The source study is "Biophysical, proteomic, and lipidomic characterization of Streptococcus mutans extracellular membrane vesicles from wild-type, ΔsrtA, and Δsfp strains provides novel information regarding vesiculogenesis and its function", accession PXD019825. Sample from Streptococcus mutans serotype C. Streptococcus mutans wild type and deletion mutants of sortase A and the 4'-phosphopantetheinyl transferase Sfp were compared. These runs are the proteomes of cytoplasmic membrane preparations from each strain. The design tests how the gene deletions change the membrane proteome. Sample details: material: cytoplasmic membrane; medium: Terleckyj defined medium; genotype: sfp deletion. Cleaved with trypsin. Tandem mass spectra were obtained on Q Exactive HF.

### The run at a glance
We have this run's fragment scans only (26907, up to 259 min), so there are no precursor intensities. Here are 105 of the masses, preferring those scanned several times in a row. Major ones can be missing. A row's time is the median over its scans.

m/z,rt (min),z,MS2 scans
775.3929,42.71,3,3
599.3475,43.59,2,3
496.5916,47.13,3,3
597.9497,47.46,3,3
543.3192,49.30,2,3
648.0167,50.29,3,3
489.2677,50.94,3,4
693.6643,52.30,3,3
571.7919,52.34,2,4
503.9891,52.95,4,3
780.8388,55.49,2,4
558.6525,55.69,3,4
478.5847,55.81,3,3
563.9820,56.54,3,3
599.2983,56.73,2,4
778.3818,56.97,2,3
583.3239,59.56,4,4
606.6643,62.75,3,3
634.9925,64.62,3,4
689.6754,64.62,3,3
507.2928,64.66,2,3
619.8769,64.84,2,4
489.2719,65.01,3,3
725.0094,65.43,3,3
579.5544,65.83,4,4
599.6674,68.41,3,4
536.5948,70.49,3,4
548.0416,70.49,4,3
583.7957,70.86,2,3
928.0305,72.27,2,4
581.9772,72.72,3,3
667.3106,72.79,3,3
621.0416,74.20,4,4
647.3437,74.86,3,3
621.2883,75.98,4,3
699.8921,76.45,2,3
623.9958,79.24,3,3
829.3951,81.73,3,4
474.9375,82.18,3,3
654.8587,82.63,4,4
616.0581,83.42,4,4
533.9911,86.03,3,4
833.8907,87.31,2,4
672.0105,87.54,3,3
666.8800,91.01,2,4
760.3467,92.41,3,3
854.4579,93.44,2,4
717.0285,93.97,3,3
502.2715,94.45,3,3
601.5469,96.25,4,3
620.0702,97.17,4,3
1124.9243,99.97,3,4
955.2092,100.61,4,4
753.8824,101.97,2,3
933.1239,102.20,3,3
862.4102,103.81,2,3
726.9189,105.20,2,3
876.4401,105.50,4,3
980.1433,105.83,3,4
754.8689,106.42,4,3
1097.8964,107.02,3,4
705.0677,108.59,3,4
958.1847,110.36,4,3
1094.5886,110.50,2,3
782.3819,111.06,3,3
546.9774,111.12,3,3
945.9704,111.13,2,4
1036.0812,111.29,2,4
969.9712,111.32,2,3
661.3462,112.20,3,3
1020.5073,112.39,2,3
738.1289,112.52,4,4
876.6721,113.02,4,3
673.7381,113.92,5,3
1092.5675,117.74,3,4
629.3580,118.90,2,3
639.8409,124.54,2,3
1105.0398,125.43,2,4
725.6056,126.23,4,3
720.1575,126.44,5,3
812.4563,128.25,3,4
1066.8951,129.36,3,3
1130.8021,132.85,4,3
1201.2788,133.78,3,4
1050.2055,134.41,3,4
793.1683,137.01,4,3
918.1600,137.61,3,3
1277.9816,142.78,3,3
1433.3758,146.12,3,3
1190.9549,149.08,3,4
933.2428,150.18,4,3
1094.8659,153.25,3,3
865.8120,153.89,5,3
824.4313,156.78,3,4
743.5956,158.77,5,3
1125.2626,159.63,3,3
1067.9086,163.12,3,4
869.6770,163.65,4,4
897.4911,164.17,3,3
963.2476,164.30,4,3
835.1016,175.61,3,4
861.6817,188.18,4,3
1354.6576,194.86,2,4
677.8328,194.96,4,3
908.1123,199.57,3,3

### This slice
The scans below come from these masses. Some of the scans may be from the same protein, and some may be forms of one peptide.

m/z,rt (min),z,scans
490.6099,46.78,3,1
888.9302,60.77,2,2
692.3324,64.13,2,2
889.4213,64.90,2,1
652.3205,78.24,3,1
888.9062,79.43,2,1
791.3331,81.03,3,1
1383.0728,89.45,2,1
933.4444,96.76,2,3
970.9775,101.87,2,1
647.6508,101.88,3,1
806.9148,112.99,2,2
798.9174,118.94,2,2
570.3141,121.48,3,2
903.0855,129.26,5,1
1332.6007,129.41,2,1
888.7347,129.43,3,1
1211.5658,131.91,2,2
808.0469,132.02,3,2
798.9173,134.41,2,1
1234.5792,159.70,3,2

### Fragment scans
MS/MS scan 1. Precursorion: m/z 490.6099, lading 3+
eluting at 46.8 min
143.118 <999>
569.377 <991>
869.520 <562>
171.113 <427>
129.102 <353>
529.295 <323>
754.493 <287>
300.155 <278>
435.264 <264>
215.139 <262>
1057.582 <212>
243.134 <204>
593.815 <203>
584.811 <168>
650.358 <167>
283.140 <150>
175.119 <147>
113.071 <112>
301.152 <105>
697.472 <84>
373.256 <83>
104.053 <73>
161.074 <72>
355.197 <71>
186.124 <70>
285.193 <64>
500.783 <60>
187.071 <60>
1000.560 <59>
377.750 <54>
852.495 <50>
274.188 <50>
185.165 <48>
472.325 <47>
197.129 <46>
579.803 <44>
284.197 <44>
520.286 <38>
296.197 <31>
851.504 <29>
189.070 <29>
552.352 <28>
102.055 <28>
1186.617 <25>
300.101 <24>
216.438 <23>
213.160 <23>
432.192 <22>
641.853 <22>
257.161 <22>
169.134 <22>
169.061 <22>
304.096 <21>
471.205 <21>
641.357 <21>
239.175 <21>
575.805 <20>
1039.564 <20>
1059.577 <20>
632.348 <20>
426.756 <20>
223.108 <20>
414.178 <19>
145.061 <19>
Ion assignments: {"immonium E": 102.055, "immonium M": 104.053, "a2": 143.118, "GM-CO internal": 161.074, "EG-H2O internal": 169.061, "PV-CO internal": 169.134, "b2": 171.113, "y1": 175.119, "VL-CO internal": 185.165, "GK internal": 186.124, "EG internal": 187.071, "GM internal": 189.070, "PV internal": 197.129, "VL internal": 213.160, "LE-CO internal": 215.139, "LE internal": 243.134, "y2-NH3": 257.161, "y2": 274.188, "b3": 284.197, "y5++": 285.193, "PVV internal": 296.197, "LEG internal": 300.155, "N(+0.98)GK internal": 301.152, "GMN(+0.98) internal": 304.096, "y3": 373.256, "y7++": 377.750, "MN(+0.98)GK internal": 432.192, "y8++": 435.264, "y4": 472.325, "y9++": 500.783, "y10++": 529.295, "y5-NH3": 552.352, "y5": 569.377, "y11-H2O++": 584.811, "y11++": 593.815, "y12-H2O++": 641.357, "y12-H2O++ iso1": 641.853, "y12++": 650.358, "y6": 697.472, "y7": 754.493, "y8-NH3": 852.495, "y8": 869.520, "y9": 1000.560, "y10": 1057.582, "y11": 1186.617}
Candidates: {"AVLEGMN(+0.98)GKPVVVR": "confident, 99%"}

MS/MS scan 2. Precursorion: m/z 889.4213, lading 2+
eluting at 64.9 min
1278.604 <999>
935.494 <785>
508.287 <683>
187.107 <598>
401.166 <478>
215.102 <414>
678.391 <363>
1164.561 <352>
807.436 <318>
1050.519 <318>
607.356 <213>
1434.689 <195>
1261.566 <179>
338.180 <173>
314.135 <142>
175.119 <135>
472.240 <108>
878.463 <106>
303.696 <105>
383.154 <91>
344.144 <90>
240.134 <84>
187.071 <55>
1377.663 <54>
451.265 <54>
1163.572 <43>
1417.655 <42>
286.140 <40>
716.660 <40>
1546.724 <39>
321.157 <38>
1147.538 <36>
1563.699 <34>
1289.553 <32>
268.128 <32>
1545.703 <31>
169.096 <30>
Ion assignments: {"y1": 175.119, "EG internal": 187.071, "a2": 187.107, "b2": 215.102, "VEG-H2O internal": 268.128, "VEG internal": 286.140, "y2-NH3": 321.157, "y2": 338.180, "b3": 344.144, "b4-H2O": 383.154, "b4": 401.166, "y3": 451.265, "y4": 508.287, "y5": 607.356, "y6": 678.391, "y7": 807.436, "y8": 878.463, "y9": 935.494, "y10": 1050.519, "y11-NH3": 1147.538, "y11": 1164.561, "y12-NH3": 1261.566, "y12": 1278.604, "y13": 1377.663, "y14-NH3": 1417.655, "y14": 1434.689, "y15-NH3": 1546.724}
Candidates: {"DVEGVNNN(+0.98)GAEAVGLYR": "confident, 99%"}

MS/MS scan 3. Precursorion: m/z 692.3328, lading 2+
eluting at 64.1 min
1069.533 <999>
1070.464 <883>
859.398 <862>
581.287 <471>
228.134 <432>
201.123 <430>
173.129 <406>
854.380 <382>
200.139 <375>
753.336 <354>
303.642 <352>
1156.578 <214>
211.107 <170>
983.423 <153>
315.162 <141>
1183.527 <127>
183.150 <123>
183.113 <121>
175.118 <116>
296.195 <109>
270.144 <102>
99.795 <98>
Ion assignments: {"a2": 173.129, "y1": 175.118, "b2-H2O": 183.113, "b2": 201.123, "b3-H2O": 296.195, "y4": 581.287, "y6": 753.336, "y7": 854.380, "y8": 983.423, "y9": 1070.464, "y10": 1183.527}
Candidates: {"ISISETGN(+0.98)QMFR": "probable, 95%"}

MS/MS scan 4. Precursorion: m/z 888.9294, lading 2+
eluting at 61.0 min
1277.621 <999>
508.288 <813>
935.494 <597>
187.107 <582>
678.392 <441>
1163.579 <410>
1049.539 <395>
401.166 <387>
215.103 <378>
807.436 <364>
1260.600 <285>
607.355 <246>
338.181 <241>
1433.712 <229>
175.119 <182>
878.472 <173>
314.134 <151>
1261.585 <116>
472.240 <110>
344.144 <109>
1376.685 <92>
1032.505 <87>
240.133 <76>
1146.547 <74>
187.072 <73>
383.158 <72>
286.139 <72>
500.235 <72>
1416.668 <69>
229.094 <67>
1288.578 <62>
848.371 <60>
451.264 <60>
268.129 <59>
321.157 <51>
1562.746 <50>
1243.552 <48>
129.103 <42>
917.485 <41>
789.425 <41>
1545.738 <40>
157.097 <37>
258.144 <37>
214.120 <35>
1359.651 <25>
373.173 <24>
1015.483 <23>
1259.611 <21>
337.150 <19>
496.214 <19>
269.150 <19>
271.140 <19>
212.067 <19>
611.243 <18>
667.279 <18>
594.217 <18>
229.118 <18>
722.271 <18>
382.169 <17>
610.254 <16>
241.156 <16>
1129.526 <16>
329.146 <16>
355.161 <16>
Compared with scan 2, this peptide measures about 0.98 Da lighter. Recurring here: scan 2's y2, y3, y4, y5, y6, y7, y8 and y9. Moved by the same mass: scan 2's y10 to 1049.539, y11 to 1163.579, y12 to 1277.621, y13 to 1376.685, y14 to 1433.712.
Ion assignments: {"GV-CO internal": 129.103, "GV internal": 157.097, "y1": 175.119, "EG internal": 187.072, "a2": 187.107, "VN internal": 214.120, "b2": 215.103, "NN internal": 229.094, "VE internal": 229.118, "VEG-H2O internal": 268.129, "GVN internal": 271.140, "VEG internal": 286.139, "y2-NH3": 321.157, "GAEA internal": 329.146, "y2": 338.181, "b3": 344.144, "a4": 373.173, "b4-H2O": 383.158, "b4": 401.166, "y3": 451.264, "a5": 472.240, "b5": 500.235, "y4": 508.288, "y5": 607.355, "y6": 678.392, "y7-H2O": 789.425, "y7": 807.436, "y8": 878.472, "y9-H2O": 917.485, "y9": 935.494, "y10-NH3": 1032.505, "y10": 1049.539, "y11-NH3": 1146.547, "y11": 1163.579, "y12-H2O": 1259.611, "y12-NH3": 1260.600, "y12": 1277.621, "y13-NH3": 1359.651, "y13": 1376.685, "y14": 1433.712, "y15-NH3": 1545.738, "y15": 1562.746}
Candidates: {"DVEGVNNNGAEAVGLYR": "confident, 99%"}

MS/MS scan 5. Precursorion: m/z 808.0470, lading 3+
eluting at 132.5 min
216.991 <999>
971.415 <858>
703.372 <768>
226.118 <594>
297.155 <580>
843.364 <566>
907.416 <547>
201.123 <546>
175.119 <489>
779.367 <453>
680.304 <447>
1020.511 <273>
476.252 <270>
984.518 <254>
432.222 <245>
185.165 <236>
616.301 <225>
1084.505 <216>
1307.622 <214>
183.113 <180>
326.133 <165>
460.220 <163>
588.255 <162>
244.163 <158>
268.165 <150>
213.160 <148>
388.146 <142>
Ion assignments: {"y1": 175.119, "a2": 201.123, "b3-H2O": 326.133, "GTND internal": 388.146, "y4": 432.222, "y6-CH4SO": 616.301, "y6": 680.304, "y7-CH4SO": 779.367, "y7": 843.364, "y8": 971.415, "y9-CH4SO": 1020.511, "y9": 1084.505}
Candidates: {"EVDFFSIGTNDLIQYTM(+15.99)AADR": "probable, 90%"}

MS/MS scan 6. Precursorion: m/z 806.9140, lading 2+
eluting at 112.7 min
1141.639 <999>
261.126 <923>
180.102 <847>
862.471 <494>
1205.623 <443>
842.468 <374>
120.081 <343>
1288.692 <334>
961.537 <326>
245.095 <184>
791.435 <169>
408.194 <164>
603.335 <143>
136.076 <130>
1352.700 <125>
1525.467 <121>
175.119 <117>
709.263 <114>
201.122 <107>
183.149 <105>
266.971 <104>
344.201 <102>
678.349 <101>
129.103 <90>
Ion assignments: {"immonium F": 120.081, "y1": 175.119, "PM(+15.99) internal": 245.095, "b2": 261.126, "b3": 408.194, "y5": 678.349, "y6": 791.435, "y7": 862.471, "y8": 961.537, "y10": 1205.623, "y11-CH4SO": 1288.692, "y11": 1352.700}
Candidates: {"IM(+15.99)FPM(+15.99)VALLNEFR": "confident, 99%"}

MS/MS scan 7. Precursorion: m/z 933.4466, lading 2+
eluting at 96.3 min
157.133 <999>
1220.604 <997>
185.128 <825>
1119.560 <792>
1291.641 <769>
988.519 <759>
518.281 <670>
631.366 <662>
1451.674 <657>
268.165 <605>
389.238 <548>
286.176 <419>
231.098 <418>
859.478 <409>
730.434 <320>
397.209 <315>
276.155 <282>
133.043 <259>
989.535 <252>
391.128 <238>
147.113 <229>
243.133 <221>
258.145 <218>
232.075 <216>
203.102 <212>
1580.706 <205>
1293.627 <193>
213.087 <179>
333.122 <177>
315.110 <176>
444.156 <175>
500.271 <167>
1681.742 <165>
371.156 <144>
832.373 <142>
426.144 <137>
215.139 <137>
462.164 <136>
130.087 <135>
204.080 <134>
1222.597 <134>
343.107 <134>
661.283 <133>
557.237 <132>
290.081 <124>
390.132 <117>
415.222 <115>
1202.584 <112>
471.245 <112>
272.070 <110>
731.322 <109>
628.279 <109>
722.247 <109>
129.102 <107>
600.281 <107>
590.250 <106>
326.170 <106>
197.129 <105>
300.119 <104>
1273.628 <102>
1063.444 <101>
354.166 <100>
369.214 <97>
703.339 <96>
Ion assignments: {"y1-H2O": 129.102, "y1-NH3": 130.087, "immonium C(cam)": 133.043, "y1": 147.113, "a2": 157.133, "b2": 185.128, "LT-H2O internal": 197.129, "TE-CO internal": 203.102, "C(+57.02)A-CO internal": 204.080, "TE-H2O internal": 213.087, "LT internal": 215.139, "TE internal": 231.098, "C(+57.02)A internal": 232.075, "LE internal": 243.133, "y2-H2O": 258.145, "b3-H2O": 268.165, "EC(+57.02)-H2O internal": 272.070, "y2": 276.155, "b3": 286.176, "EC(+57.02) internal": 290.081, "C(+57.02)AT-H2O internal": 315.110, "C(+57.02)AT internal": 333.122, "y3": 389.238, "MEE internal": 390.132, "TEC(+57.02) internal": 391.128, "b4-H2O": 397.209, "b4": 415.222, "TEC(+57.02)A internal": 462.164, "EEVL internal": 471.245, "y4-H2O": 500.271, "y4": 518.281, "b5-H2O": 557.237, "b6-H2O": 628.279, "y5": 631.366, "y6": 730.434, "y14-H2O++": 832.373, "y7": 859.478, "y8": 988.519, "y9": 1119.560, "y10": 1220.604, "y11-H2O": 1273.628, "y11": 1291.641, "y12": 1451.674, "y13": 1580.706}
Candidates: {"ALTEC(+57.02)ATMEEVLELEK": "confident, 99%"}

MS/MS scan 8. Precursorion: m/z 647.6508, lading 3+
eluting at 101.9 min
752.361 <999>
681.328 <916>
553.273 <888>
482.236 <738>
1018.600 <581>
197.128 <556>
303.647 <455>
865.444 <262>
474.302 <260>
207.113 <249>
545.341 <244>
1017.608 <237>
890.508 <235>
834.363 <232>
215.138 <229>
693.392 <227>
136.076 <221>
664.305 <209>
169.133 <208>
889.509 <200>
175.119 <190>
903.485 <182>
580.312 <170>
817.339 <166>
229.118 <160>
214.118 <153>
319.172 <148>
Ion assignments: {"immonium Y": 136.076, "y1": 175.119, "a2": 207.113, "EV internal": 229.118, "y3": 319.172, "y4": 482.236, "y5": 553.273, "y6-NH3": 664.305, "y6": 681.328, "y7": 752.361, "b7-NH3": 817.339, "b7": 834.363, "y8": 865.444}
Candidates: {"SFNQEEVIELAQAYSGR": "confident, 99%"}

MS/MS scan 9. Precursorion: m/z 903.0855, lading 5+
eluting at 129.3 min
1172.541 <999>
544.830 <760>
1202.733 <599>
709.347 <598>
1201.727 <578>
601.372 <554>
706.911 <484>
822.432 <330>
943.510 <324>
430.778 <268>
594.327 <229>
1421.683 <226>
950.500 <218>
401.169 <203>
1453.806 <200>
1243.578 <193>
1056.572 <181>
Ion assignments: nothing assigned
Candidates: none found

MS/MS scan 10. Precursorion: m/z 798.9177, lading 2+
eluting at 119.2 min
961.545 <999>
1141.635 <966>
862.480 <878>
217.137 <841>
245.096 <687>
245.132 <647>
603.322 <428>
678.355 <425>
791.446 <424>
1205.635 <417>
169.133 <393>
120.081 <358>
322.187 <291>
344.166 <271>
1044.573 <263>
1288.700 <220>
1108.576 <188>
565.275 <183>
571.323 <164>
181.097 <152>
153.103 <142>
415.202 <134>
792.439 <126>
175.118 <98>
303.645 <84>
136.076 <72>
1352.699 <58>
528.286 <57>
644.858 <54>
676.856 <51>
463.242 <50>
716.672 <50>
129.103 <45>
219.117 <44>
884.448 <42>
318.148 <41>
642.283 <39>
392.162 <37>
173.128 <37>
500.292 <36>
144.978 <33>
Relative to scan 6, the neutral mass is about 15.99 Da lighter. Shared peaks include scan 6's y1, y5, y6, y7, y8, y10 and y11. Shifted by that mass: that scan's b2 to 245.132.
Ion assignments: {"immonium F": 120.081, "y1": 175.118, "a2": 217.137, "PM(+15.99) internal": 245.096, "b2": 245.132, "M(+15.99)VA internal": 318.148, "y2": 322.187, "PM(+15.99)V internal": 344.166, "FPM(+15.99) internal": 392.162, "PM(+15.99)VA internal": 415.202, "PM(+15.99)VAL internal": 528.286, "y4": 565.275, "y10-CH4SO++": 571.323, "y10++": 603.322, "y11-CH4SO++": 644.858, "y11++": 676.856, "y5": 678.355, "y6": 791.446, "y7": 862.480, "y8": 961.545, "y9": 1108.576, "y10-CH4SO": 1141.635, "y10": 1205.635, "y11-CH4SO": 1288.700, "y11": 1352.699}
Candidates: {"IMFPM(+15.99)VALLNEFR": "confident, 99%"}

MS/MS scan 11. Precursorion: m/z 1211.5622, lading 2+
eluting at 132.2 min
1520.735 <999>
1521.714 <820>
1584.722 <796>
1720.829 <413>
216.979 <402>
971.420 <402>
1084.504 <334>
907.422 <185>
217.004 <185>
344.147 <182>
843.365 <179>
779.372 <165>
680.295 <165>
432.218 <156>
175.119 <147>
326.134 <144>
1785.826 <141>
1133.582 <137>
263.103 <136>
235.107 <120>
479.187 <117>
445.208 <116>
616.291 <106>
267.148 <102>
Same neutral mass as scan 5, at another charge and at about the same time. Shared peaks include that scan's y1, y4, y6, y7, y8 and y9.
Ion assignments: {"y1": 175.119, "b3-H2O": 326.134, "b3": 344.147, "y4": 432.218, "y6": 680.295, "y7": 843.365, "y8-CH4SO": 907.422, "y8": 971.420, "y9": 1084.504, "y10-CH4SO": 1133.582, "y14-CH4SO": 1520.735, "y14": 1584.722}
Candidates: {"EVDFFSIGTNDLIQYTM(+15.99)AADR": "probable, 90%"}

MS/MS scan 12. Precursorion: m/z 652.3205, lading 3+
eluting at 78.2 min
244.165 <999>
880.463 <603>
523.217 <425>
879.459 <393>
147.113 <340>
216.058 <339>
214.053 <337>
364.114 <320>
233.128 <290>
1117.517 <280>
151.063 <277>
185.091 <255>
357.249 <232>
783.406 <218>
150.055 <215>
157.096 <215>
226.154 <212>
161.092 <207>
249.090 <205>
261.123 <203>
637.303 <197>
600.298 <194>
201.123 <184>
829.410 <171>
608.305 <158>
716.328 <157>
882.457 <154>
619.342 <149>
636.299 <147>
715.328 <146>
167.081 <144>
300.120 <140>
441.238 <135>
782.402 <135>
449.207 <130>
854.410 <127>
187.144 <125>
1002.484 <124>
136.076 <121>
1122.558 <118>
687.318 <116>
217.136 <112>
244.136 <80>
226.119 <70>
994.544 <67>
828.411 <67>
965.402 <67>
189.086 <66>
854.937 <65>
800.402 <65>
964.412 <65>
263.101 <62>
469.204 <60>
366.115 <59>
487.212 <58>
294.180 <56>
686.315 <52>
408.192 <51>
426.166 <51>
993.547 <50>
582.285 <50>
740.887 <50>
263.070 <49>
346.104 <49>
Ion assignments: {"immonium Y": 136.076, "y1": 147.113, "b2-CH4SO": 185.091, "y2-H2O": 226.154, "y2": 244.165, "b2": 249.090, "b3-CH4SO": 300.120, "b3-H2O": 346.104, "y3": 357.249, "b3": 364.114, "PYF internal": 408.192, "YFD internal": 426.166, "PYFD internal": 523.217, "y5": 619.342, "PYFDL internal": 636.299, "y6": 782.402, "y7": 879.459}
Candidates: {"TM(+15.99)DIGGDKELPYFDLPK": "confident, 99%"}

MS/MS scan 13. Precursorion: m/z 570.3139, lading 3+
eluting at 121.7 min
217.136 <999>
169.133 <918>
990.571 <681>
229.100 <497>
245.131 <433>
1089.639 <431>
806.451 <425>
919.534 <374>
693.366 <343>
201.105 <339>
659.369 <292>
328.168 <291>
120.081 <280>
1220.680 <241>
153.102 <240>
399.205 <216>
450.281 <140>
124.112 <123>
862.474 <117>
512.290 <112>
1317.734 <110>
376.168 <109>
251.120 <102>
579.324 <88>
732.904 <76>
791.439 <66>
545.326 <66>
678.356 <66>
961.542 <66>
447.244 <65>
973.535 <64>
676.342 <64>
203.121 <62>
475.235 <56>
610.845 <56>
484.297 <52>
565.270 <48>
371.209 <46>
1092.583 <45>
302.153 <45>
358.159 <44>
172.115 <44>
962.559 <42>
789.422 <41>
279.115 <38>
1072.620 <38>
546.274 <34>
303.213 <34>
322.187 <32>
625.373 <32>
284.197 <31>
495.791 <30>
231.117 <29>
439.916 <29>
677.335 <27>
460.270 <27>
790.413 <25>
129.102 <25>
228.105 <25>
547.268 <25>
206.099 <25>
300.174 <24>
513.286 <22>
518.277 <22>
Relative to scan 10, this peptide measures about 112.10 Da heavier. Recurring here: scan 10's b2. Moved by the same mass, divided by the ion's charge: scan 10's y9 to 1220.680 (y10 here), y10 to 1317.734 (y11 here), y10++ to 659.369 (y11++ here), y11++ to 732.904 (y12++ here).
Ion assignments: {"immonium F": 120.081, "y1-H2O": 129.102, "PM-CO internal": 201.105, "MV-CO internal": 203.121, "a2": 217.136, "PM internal": 229.100, "MV internal": 231.117, "b2": 245.131, "MF-CO internal": 251.120, "MF internal": 279.115, "VAL internal": 284.197, "MVA internal": 302.153, "y2": 303.213, "PMV internal": 328.168, "MFP internal": 376.168, "PMVA internal": 399.205, "y11+++": 439.916, "y3": 450.281, "y7++": 460.270, "FPMV internal": 475.235, "y8++": 495.791, "PMVAL internal": 512.290, "y9++": 545.326, "y4": 579.324, "y10++": 610.845, "PMVALL internal": 625.373, "y11++": 659.369, "y5-NH3": 676.342, "y5": 693.366, "y12++": 732.904, "y6-NH3": 789.422, "y6": 806.451, "y7": 919.534, "y8": 990.571, "y9-NH3": 1072.620, "y9": 1089.639, "y10": 1220.680, "y11": 1317.734}
Candidates: {"IMFPMVALLNEFRK": "confident, 99%"}

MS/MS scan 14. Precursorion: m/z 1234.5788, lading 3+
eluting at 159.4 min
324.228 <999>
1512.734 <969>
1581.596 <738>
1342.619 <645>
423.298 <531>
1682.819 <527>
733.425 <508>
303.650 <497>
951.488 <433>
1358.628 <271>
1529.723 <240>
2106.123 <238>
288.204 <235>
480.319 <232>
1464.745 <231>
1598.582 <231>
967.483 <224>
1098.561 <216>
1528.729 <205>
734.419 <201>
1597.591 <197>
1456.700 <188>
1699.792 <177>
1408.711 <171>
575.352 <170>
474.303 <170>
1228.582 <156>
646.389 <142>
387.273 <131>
Ion assignments: {"y2": 288.204, "PLL internal": 324.228, "y3": 387.273, "VPLL internal": 423.298, "y4": 474.303, "PLLVG internal": 480.319, "y5": 575.352, "y6": 646.389, "y7": 733.425, "y9": 951.488, "y10": 1098.561, "precursor-H2O+++": 1228.582, "y12": 1342.619, "y14": 1512.734, "b15": 1597.591, "b15 iso1": 1598.582, "y16": 1682.819}
Candidates: {"WAGM(+15.99)C(+57.02)GEM(+15.99)AGDQTAVPLLVGIGLDEFSMSATSVLR": "probable, 90%"}

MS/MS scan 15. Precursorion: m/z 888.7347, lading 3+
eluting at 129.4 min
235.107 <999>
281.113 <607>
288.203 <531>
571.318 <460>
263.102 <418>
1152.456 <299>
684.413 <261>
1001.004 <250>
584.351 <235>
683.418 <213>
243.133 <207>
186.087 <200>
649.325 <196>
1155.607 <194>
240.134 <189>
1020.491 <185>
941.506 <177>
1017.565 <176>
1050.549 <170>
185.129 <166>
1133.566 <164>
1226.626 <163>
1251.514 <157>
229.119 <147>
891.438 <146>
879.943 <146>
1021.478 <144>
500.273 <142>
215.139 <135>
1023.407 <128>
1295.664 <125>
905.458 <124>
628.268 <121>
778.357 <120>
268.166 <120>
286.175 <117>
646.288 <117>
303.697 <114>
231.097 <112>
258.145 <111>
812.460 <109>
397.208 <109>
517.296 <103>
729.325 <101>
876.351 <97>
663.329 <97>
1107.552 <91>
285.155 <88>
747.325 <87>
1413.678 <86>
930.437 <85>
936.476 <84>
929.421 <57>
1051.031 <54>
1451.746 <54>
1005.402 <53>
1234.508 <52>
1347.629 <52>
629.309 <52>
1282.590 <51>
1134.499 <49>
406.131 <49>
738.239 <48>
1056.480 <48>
Ion assignments: {"b2": 185.129, "y2-H2O": 263.102, "b3-H2O": 268.166, "y2": 281.113, "b3": 286.175, "b4-H2O": 397.208, "ELEK internal": 500.273, "b6-H2O": 628.268, "b6": 646.288, "b7-H2O": 729.325, "b7": 747.325, "b8-H2O": 876.351, "y7": 929.421, "b9-H2O": 1005.402, "b9": 1023.407, "b10": 1152.456, "b11": 1251.514, "y10-H2O": 1282.590, "y11": 1413.678}
Candidates: {"ALTEC(+57.02)ATM(+15.99)EEVLELEKEYIDFD": "probable, 90%"}

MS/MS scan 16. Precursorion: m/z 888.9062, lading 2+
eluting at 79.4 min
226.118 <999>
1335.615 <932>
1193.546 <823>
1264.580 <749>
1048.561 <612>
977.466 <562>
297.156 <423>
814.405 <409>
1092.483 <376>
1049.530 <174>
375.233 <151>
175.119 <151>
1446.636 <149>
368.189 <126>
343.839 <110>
Ion assignments: {"y1": 175.119, "PQ internal": 226.118, "PQA internal": 297.156, "PQAA internal": 368.189, "y3": 375.233, "y6": 814.405, "y7": 977.466, "y8": 1092.483, "y9": 1193.546, "y10": 1264.580, "y11": 1335.615, "y12-NH3": 1446.636}
Candidates: {"ESPQAATDYYFELSR": "confident, 99%"}

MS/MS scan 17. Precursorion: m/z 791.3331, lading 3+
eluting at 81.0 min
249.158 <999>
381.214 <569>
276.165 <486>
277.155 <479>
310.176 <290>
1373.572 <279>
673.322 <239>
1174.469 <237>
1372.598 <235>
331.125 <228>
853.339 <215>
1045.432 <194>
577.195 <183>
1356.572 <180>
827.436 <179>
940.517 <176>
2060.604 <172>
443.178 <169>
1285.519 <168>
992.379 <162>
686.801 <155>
Ion assignments: {"a2": 249.158, "b2": 277.155, "y2": 310.176, "DSQ internal": 331.125, "y3": 381.214, "PTED internal": 443.178, "y5": 673.322, "y11++": 686.801, "b7": 853.339, "y8": 1045.432, "y11": 1372.598}
Candidates: {"LYMDSQDFPTEDEQYEAYK": "probable, 90%"}

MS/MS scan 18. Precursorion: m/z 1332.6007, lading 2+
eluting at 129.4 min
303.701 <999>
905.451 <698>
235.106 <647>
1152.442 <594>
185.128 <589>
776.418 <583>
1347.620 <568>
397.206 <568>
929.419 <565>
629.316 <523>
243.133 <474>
The same neutral mass as scan 15, in a different charge state and at about the same time. The peaks in common include scan 15's b2, b10 and y7.
Ion assignments: {"b2": 185.128, "b4-H2O": 397.206, "y7": 929.419, "b10": 1152.442}
Candidates: {"ALTEC(+57.02)ATM(+15.99)EEVLELEKEYIDFD": "possible, 60%"}

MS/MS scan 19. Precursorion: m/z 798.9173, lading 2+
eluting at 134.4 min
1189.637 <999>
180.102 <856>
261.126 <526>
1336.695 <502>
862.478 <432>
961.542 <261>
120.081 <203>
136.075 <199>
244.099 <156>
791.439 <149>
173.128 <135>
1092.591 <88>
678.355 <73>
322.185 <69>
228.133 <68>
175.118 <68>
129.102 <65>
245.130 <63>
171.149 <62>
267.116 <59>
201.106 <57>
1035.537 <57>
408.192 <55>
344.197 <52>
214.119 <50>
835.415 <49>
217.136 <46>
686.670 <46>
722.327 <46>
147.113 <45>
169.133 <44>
Same precursor as scan 10, but 15 min later. A modification may sit on another residue here, which would move the fragments between the two sites. The peaks in common include scan 10's y1, y2, y5, y6, y7 and y8.
Ion assignments: {"immonium F": 120.081, "y1": 175.118, "LN internal": 228.133, "b2": 261.126, "y2": 322.185, "b3-CH4SO": 344.197, "b3": 408.192, "y5": 678.355, "y6": 791.439, "y7": 862.478, "y8": 961.542, "y9": 1092.591, "y10": 1189.637, "y11": 1336.695}
Candidates: {"IM(+15.99)FPMVALLNEFR": "confident, 99%"}

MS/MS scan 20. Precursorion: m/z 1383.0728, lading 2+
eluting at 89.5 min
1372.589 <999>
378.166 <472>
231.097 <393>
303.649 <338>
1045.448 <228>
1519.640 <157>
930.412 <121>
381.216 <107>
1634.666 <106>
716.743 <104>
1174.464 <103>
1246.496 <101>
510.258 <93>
Against scan 17, this peptide measures about 393.15 Da heavier. Recurring here: that scan's y3, y8 and y11. Shifted by that mass: that scan's b7 to 1246.496 (b10 here).
Ion assignments: {"b2": 231.097, "b3": 378.166, "y3": 381.216, "y4": 510.258, "y7": 930.412, "y8": 1045.448, "b10": 1246.496, "y11": 1372.589, "y12": 1519.640, "y13": 1634.666}
Candidates: {"TEFLYM(+15.99)DSQDFPTEDEQYEAYK": "probable, 90%"}

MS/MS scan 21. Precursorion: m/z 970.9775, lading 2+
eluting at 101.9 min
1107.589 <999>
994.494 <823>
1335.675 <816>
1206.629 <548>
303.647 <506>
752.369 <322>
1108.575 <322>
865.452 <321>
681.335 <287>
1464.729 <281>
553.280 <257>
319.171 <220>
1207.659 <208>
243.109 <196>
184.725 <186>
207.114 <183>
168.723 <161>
Same neutral mass as scan 8, at another charge and at about the same time. Recurring here: that scan's y3, y5, y6, y7 and y8.
Ion assignments: {"a2": 207.114, "NQ internal": 243.109, "y3": 319.171, "y5": 553.280, "y6": 681.335, "y7": 752.369, "y8": 865.452, "y9": 994.494, "y10": 1107.589, "y11": 1206.629, "y12": 1335.675, "y13": 1464.729}
Candidates: {"SFNQEEVIELAQAYSGR": "probable, 90%"}

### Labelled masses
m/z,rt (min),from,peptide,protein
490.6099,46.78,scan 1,AVLEGMN(+0.98)GKPVVVR,ptsI
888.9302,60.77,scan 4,DVEGVNNNGAEAVGLYR,ptsI
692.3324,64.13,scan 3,ISISETGN(+0.98)QMFR,ptsI
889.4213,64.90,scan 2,DVEGVNNN(+0.98)GAEAVGLYR,ptsI
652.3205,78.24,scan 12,TM(+15.99)DIGGDKELPYFDLPK,ptsI
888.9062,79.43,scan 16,ESPQAATDYYFELSR,Cystathionine beta-lyase (Q8DT89)
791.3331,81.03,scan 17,LYMDSQDFPTEDEQYEAYK,ptsI
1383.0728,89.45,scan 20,TEFLYM(+15.99)DSQDFPTEDEQYEAYK,ptsI
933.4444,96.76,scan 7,ALTEC(+57.02)ATMEEVLELEK,ptsI
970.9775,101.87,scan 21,SFNQEEVIELAQAYSGR,Cystathionine beta-lyase (Q8DT89)
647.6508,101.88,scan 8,SFNQEEVIELAQAYSGR,Cystathionine beta-lyase (Q8DT89)
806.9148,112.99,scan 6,IM(+15.99)FPM(+15.99)VALLNEFR,ptsI
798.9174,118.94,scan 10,IMFPM(+15.99)VALLNEFR,ptsI
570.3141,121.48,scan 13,IMFPMVALLNEFRK,ptsI
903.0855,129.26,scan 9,no label,-
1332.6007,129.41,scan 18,ALTEC(+57.02)ATM(+15.99)EEVLELEKEYIDFD (uncertain),"ptsI, if the peptide is right"
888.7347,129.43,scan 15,ALTEC(+57.02)ATM(+15.99)EEVLELEKEYIDFD,ptsI
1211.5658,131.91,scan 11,EVDFFSIGTNDLIQYTM(+15.99)AADR,ptsI
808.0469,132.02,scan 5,EVDFFSIGTNDLIQYTM(+15.99)AADR,ptsI
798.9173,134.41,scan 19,IM(+15.99)FPMVALLNEFR,ptsI
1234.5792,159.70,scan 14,WAGM(+15.99)C(+57.02)GEM(+15.99)AGDQTAVPLLVGIGLDEFSMSATSVLR,ptsI

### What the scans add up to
- Scans 1, 2, 3, 4, 5, 6, 7, 10, 11, 12, 13, 14, 15, 17, 19 and 20: 12 peptides of Phosphoenolpyruvate-protein phosphotransferase (ptsI, P45595). These scans cover residues 282-351, 364-375, 392-405, 449-469, 502-536 and 556-577 of its 577 residues. Scan 18 may belong here too.
- Scans 8, 16 and 21: 2 peptides of Cystathionine beta-lyase (SMU_1475c, Q8DT89). These scans cover residues 55-69 and 178-194 of its 211 residues.